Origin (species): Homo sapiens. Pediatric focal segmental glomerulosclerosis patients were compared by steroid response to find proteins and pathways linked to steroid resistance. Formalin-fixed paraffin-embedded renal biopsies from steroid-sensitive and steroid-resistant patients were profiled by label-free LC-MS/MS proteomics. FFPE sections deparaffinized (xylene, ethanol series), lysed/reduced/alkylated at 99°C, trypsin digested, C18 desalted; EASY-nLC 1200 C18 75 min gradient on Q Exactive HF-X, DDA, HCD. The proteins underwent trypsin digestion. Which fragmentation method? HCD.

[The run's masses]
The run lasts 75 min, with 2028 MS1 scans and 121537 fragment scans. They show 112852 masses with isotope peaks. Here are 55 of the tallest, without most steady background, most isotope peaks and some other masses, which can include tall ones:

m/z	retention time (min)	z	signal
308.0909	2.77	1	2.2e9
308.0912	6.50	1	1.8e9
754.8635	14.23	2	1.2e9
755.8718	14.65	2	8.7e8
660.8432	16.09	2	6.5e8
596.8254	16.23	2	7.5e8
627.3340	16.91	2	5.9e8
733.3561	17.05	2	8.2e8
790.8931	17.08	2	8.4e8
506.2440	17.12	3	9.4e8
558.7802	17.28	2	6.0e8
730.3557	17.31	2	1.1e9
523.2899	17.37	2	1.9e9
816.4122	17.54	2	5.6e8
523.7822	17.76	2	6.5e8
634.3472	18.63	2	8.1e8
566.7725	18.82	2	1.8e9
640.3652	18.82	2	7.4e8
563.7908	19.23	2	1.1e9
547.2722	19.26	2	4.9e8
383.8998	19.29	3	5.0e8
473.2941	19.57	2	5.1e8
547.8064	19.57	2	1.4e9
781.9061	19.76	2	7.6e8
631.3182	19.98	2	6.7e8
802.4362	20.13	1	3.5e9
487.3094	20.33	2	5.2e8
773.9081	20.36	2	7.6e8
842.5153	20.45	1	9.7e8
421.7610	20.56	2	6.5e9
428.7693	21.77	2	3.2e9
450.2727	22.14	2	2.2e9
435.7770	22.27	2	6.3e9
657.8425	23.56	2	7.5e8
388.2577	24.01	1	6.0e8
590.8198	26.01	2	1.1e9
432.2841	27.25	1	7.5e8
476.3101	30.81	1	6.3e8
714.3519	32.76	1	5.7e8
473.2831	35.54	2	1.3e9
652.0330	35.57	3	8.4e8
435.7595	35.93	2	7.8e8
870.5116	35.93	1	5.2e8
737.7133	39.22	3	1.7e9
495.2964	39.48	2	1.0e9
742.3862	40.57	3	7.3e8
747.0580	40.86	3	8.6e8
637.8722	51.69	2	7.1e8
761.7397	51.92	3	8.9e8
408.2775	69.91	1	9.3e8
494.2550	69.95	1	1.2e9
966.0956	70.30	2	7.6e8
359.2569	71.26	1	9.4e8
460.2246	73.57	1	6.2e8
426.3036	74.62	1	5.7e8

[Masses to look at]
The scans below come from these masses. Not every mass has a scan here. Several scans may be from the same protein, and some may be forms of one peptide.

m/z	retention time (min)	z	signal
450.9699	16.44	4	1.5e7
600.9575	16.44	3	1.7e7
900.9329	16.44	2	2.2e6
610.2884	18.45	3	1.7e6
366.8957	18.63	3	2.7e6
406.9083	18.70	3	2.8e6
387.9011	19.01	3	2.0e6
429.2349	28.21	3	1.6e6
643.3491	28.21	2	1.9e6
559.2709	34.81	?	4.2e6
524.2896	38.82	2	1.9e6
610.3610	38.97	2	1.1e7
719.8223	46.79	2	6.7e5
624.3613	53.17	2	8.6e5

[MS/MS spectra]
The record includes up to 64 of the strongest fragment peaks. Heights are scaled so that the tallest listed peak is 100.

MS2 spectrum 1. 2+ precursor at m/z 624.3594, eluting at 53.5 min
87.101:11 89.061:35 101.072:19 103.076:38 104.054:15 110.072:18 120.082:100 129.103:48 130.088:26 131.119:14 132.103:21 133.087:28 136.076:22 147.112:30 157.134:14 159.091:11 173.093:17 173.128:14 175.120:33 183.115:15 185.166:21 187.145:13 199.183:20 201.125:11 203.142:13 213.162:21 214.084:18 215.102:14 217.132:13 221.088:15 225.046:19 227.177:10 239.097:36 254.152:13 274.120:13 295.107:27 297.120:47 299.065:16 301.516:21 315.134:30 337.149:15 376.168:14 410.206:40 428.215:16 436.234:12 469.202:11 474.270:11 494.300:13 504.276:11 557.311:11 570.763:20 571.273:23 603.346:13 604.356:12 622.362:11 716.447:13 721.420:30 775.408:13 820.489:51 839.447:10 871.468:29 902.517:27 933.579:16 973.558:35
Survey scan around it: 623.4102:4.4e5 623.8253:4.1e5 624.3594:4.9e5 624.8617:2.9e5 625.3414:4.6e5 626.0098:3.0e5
Proposed peptides:
1. [Formyl]-GQTLVVQFTVK, 90%
Explained peaks: immonium Q = 101.072 | immonium F = 120.082 | y1-H2O+ = 129.103 | y1-NH3+ = 130.088 | y1+ = 147.112 | b2+ = 214.084 | b3-H2O+ = 297.120 | b3+ = 315.134 | b4-H2O+ = 410.206 | b4+ = 428.215 | int(VVQF) = 474.270 | y4+ = 494.300 | y5-H2O+ = 604.356 | y5+ = 622.362 | y6+ = 721.420 | y7+ = 820.489 | y8+ = 933.579

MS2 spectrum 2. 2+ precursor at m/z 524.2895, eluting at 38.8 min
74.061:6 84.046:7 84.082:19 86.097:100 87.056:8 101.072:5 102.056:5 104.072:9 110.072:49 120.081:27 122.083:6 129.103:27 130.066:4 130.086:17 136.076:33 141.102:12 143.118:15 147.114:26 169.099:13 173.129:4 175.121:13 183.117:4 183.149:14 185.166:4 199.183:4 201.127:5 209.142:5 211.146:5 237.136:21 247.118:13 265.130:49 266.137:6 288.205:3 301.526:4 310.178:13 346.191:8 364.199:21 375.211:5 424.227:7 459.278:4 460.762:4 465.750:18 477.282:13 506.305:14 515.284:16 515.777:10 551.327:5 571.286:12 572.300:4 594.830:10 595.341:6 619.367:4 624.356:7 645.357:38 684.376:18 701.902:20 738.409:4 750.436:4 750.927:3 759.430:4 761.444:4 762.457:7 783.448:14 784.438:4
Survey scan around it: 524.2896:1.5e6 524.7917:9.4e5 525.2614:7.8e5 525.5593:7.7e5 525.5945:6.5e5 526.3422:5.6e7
Proposed peptides:
1. [Formyl]-VHVIFNYK, 85%
Explained peaks: immonium K-NH3 = 84.082 | immonium L/I = 86.097 | immonium N = 87.056 | immonium H = 110.072 | immonium F = 120.081 | y1-H2O+ = 129.103 | y1-NH3+ = 130.086 | immonium Y = 136.076 | y1+ = 147.114 | a2+ = 237.136 | b2-H2O+ = 247.118 | b2+ = 265.130 | y2+ = 310.178 | b3-H2O+ = 346.191 | b3+ = 364.199 | y3+ = 424.227 | b4-H2O+ = 459.278 | y7++ = 460.762 | b4+ = 477.282 | prec-H2O++ = 515.284 | prec-NH3++ = 515.777 | y4+ = 571.286 | b5+ = 624.356 | y5+ = 684.376 | b6+ = 738.409 | y6+ = 783.448

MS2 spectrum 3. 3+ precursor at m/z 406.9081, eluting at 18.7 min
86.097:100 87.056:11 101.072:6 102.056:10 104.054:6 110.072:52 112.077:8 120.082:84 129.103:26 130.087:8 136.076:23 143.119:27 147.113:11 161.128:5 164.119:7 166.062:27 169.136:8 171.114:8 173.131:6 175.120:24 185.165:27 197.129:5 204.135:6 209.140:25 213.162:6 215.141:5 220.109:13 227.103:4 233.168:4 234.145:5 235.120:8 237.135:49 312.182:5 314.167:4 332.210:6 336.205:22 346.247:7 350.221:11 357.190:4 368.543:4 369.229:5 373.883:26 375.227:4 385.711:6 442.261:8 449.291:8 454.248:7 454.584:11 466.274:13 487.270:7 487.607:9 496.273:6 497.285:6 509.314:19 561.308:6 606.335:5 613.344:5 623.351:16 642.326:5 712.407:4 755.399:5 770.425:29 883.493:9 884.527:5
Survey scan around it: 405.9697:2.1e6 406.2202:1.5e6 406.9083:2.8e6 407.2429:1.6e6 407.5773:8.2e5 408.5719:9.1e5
Proposed peptides:
1. VHVIFNYK[Methyl]GK, 90%
Explained peaks: immonium L/I = 86.097 | immonium N = 87.056 | immonium H = 110.072 | immonium F = 120.082 | y1-H2O+ = 129.103 | y1-NH3+ = 130.087 | immonium Y = 136.076 | y1+ = 147.113 | int(VI-CO) = 185.165 | y2+ = 204.135 | a2+ = 209.140 | int(VI) = 213.162 | b2+ = 237.135 | y5++ = 312.182 | b3+ = 336.205 | y3+ = 346.247 | int(HVI) = 350.221 | y9+++ = 373.883 | y6++ = 385.711 | y7++ = 442.261 | b4+ = 449.291 | y4+ = 509.314 | y5-NH3+ = 606.335 | y5+ = 623.351 | y6+ = 770.425 | y7+ = 883.493

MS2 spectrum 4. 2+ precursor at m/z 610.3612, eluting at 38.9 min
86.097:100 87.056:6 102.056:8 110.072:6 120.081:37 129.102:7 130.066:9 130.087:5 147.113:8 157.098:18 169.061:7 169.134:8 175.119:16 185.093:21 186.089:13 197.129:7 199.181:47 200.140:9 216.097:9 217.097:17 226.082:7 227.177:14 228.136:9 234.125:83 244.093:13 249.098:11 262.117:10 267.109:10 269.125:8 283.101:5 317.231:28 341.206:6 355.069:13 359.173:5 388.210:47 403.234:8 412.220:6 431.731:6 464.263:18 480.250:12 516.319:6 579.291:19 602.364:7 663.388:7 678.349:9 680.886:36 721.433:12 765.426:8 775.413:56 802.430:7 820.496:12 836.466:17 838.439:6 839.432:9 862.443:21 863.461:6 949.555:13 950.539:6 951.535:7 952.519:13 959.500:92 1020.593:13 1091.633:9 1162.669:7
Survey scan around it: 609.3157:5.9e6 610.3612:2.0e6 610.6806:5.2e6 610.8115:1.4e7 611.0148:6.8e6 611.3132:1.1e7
Compared with scan 1, this peptide measures about 28.00 Da lighter. Recurring here: scan 1's y1+, y6+ and y7+. Moved by the same mass: scan 1's b2+ to 186.089.
Proposed peptides:
1. GQTLVVQFTVK, 99%
Explained peaks: immonium L/I = 86.097 | immonium F = 120.081 | y1-H2O+ = 129.102 | y1-NH3+ = 130.087 | y1+ = 147.113 | b2-NH3+ = 169.061 | b2+ = 186.089 | b3-H2O+ = 269.125 | y6+ = 721.433 | y7+ = 820.496 | y10+ = 1162.669
Further peaks fit a co-eluting peptide: NFPSPVDAAFR (2+, m/z 610.81): y1+ = 175.119 | b2+ = 262.117 | b3+ = 359.173 | y4+ = 464.263 | y5+ = 579.291 | y7+ = 775.413 | y8+ = 862.443 | y9+ = 959.500

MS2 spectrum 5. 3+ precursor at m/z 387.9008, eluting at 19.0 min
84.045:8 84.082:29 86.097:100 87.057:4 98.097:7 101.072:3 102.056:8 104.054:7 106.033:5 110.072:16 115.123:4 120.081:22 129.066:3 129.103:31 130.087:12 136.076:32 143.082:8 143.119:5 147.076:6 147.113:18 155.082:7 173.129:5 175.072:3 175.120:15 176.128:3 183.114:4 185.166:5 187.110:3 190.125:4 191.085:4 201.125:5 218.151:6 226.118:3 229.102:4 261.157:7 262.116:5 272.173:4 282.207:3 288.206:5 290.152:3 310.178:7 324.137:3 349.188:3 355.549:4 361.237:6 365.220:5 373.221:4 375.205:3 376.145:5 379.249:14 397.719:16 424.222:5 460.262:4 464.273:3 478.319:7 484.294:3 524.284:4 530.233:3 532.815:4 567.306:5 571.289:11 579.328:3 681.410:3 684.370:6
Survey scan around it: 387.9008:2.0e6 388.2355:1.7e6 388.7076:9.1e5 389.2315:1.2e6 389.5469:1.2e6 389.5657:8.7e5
Relative to scan 2, the neutral mass is about 114.12 Da heavier. Shared peaks include that scan's y1+, y2+, y3+, y4+ and y5+. Moved by the same mass: scan 2's b2+ to 379.249 (b3+ here), b3+ to 478.319 (b4+ here).
Proposed peptides:
1. K[Methyl]VHVIFNYK, 90%
Explained peaks: immonium K-NH3 = 84.082 | immonium L/I = 86.097 | immonium N = 87.057 | immonium H = 110.072 | a1+ = 115.123 | immonium F = 120.081 | y1-H2O+ = 129.103 | y1-NH3+ = 130.087 | immonium Y = 136.076 | y2-NH3++ = 147.076 | y1+ = 147.113 | b3++ = 190.125 | y2+ = 310.178 | b3-H2O+ = 361.237 | int(IFN) = 375.205 | b3+ = 379.249 | y3+ = 424.222 | b4+ = 478.319 | y4+ = 571.289 | y5+ = 684.370

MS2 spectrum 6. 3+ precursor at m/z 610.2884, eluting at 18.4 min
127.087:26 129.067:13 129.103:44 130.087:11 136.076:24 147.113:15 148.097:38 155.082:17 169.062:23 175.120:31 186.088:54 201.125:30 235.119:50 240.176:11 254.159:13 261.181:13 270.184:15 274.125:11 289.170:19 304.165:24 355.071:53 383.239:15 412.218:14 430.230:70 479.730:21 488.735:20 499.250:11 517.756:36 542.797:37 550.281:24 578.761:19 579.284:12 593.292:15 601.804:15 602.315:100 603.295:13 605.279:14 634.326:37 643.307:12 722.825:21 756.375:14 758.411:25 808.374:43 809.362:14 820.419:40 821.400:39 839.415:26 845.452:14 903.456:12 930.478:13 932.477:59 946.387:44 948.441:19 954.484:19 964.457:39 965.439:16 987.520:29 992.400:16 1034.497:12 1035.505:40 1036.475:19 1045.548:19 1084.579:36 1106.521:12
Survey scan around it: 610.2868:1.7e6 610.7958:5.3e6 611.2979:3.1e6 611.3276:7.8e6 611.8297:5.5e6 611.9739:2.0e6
Proposed peptides:
1. IK[Formyl]DPDASKPEDWDER, 35%
2. [Formyl]-IKDPDASKPEDWDER, 5%
The fragments leave the site open.
Explained peaks (first sequence): y1+ = 175.120 | b2+ = 270.184 | y2+ = 304.165 | b5-H2O+ = 579.284 | y4+ = 605.279 | y12++ = 722.825 | y7+ = 946.387

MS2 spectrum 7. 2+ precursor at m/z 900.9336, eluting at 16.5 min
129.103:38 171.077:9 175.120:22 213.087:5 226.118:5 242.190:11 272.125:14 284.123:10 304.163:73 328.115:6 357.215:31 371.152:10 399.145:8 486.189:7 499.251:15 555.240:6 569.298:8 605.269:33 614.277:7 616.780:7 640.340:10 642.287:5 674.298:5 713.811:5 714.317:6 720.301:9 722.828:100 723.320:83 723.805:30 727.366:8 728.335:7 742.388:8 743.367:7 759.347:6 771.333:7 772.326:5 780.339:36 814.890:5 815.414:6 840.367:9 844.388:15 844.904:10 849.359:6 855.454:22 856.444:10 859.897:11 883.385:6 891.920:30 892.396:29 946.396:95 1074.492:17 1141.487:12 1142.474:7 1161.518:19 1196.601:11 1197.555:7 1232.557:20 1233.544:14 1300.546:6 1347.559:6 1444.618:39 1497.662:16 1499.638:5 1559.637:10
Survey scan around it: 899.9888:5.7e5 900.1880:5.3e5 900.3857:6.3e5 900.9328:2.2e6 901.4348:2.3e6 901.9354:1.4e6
Proposed peptides:
1. IKDPDASKPEDWDER, 99%
Explained peaks: y1+ = 175.120 | int(DP) = 213.087 | b2+ = 242.190 | int(PDA) = 284.123 | y2+ = 304.163 | int(DPD) = 328.115 | b3+ = 357.215 | int(PDASK) = 499.251 | b5+ = 569.298 | y4+ = 605.269 | y10++ = 616.780 | b6+ = 640.340 | y11++ = 674.298 | y12-H2O++ = 713.811 | y12-NH3++ = 714.317 | y5+ = 720.301 | y12++ = 722.828 | b7+ = 727.366 | y13-H2O++ = 771.333 | y13++ = 780.339 | y14++ = 844.388 | b8+ = 855.454 | prec-H2O++ = 891.920 | prec-NH3++ = 892.396 | y7+ = 946.396 | y8+ = 1074.492 | y9+ = 1161.518 | b11+ = 1196.601 | y10+ = 1232.557 | y11+ = 1347.559 | y12+ = 1444.618 | b13+ = 1497.662 | y13+ = 1559.637

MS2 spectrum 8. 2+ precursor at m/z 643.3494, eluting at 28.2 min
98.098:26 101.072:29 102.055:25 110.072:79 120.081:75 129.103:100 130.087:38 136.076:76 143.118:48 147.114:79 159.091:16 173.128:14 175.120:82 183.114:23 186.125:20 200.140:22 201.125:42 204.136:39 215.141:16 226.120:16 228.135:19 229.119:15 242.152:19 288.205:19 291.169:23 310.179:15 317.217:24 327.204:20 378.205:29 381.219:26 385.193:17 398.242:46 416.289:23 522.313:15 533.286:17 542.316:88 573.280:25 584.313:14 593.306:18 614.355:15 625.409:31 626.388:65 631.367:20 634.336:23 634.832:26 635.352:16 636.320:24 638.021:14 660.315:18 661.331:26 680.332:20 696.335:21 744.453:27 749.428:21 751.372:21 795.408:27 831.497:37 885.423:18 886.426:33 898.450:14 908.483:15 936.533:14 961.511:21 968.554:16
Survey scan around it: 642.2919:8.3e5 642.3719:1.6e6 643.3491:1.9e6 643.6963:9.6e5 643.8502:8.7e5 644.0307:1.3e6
Proposed peptides:
1. SDFGK[Methyl]FVLSSGK, 85%
Explained peaks: immonium F = 120.081 | y1-H2O+ = 129.103 | y1-NH3+ = 130.087 | y1+ = 147.114 | y2-H2O+ = 186.125 | y2+ = 204.136 | y3+ = 291.169 | y4+ = 378.205 | y10++ = 542.316 | prec-H2O++ = 634.336 | prec-NH3++ = 634.832 | b6+ = 696.335 | b7+ = 795.408 | b8+ = 908.483 | y9+ = 936.533

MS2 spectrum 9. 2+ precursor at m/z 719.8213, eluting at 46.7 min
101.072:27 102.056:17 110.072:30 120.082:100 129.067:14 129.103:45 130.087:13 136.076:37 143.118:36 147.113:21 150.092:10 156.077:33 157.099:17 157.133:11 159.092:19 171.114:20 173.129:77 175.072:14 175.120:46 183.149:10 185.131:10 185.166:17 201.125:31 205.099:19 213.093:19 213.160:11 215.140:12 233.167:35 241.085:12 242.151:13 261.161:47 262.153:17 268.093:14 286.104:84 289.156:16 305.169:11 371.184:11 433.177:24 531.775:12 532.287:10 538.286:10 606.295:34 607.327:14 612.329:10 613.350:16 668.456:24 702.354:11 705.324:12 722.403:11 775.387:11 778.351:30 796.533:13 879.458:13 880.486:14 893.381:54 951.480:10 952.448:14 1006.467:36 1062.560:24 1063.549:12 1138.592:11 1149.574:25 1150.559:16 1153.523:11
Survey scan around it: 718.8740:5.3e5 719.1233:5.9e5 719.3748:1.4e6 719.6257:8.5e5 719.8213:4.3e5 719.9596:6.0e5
Proposed peptides:
1. [Formyl]-EQFLDGDGWTSR, 85%
Explained peaks: immonium Q = 101.072 | immonium E = 102.056 | immonium F = 120.082 | immonium W = 159.092 | y1+ = 175.120 | y2+ = 262.153 | b2-H2O+ = 268.093 | b2+ = 286.104 | b3+ = 433.177 | y5+ = 606.295 | y7+ = 778.351 | y8+ = 893.381 | y9+ = 1006.467 | y10+ = 1153.523

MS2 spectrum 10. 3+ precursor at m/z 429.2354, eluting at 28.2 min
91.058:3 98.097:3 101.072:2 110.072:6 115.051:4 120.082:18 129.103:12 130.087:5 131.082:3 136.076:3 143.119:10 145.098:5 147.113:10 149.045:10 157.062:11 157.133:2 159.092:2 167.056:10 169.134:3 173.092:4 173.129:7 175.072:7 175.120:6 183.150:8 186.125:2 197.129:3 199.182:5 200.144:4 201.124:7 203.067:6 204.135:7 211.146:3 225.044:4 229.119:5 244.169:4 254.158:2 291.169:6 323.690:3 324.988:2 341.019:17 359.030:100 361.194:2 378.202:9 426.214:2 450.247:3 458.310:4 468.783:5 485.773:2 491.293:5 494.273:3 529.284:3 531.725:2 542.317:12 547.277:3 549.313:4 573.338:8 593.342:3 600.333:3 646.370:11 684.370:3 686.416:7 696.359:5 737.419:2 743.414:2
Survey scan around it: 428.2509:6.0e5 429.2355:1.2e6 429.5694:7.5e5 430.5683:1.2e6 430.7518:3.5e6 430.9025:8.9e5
The same neutral mass as scan 8, at another charge and at about the same time. Recurring here: that scan's y1+, y2+, y3+, y4+ and y10++.
Proposed peptides:
1. SDFGK[Methyl]FVLSSGK, 85%
Explained peaks: immonium F = 120.082 | y1-H2O+ = 129.103 | y1-NH3+ = 130.087 | y1+ = 147.113 | a2+ = 175.072 | y2-H2O+ = 186.125 | b2+ = 203.067 | y2+ = 204.135 | y3+ = 291.169 | y4+ = 378.202 | y9++ = 468.783 | y10++ = 542.317 | y7+ = 737.419

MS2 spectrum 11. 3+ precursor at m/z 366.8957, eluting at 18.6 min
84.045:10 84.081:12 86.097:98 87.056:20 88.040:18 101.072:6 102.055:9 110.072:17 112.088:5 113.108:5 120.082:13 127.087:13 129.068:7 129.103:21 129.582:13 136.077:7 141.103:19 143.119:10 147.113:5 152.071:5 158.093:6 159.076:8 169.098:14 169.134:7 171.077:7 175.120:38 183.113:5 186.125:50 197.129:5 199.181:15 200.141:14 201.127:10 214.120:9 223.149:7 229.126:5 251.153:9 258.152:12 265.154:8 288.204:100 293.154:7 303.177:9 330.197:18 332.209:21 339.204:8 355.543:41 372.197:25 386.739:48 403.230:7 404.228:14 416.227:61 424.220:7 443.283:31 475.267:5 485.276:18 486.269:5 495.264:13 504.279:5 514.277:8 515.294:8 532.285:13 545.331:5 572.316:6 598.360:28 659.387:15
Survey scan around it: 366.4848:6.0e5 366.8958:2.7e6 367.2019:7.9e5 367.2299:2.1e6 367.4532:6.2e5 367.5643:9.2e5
Proposed peptides:
1. NVLINK[Methyl]DIR, 85%
Explained peaks: immonium L/I = 86.097 | a1+ = 87.056 | immonium D = 88.040 | immonium R-NH3 = 112.088 | y1-NH3+ = 158.093 | y1+ = 175.120 | a2+ = 186.125 | b2+ = 214.120 | y2+ = 288.204 | y5++ = 330.197 | y6++ = 386.739 | y3+ = 403.230 | y7++ = 443.283 | int(INK[Methyl]D) = 485.276 | y5+ = 659.387

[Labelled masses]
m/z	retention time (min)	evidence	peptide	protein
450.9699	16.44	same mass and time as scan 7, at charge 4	IKDPDASKPEDWDER	CALR
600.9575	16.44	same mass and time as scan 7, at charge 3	IKDPDASKPEDWDER	CALR
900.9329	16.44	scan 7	IKDPDASKPEDWDER	CALR
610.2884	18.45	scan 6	IK[Formyl]DPDASKPEDWDER (only a guess)	CALR, if the peptide is right
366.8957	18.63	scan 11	NVLINK[Methyl]DIR	CALR
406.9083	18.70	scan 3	VHVIFNYK[Methyl]GK	CALR
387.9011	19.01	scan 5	K[Methyl]VHVIFNYK	CALR
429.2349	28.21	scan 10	SDFGK[Methyl]FVLSSGK	CALR
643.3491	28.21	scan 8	SDFGK[Methyl]FVLSSGK	CALR
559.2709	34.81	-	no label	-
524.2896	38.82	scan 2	[Formyl]-VHVIFNYK	CALR
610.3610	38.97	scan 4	GQTLVVQFTVK	CALR
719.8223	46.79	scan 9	[Formyl]-EQFLDGDGWTSR	CALR
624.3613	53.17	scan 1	[Formyl]-GQTLVVQFTVK	CALR

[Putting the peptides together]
- Scans 1, 2, 3, 4, 5, 7, 8, 9, 10 and 11: 8 peptides of Calreticulin (CALR, P27797). These scans cover residues 25-36, 44-55, 88-98, 143-162 and 208-222 of its 417 residues. Scan 6 may belong here too.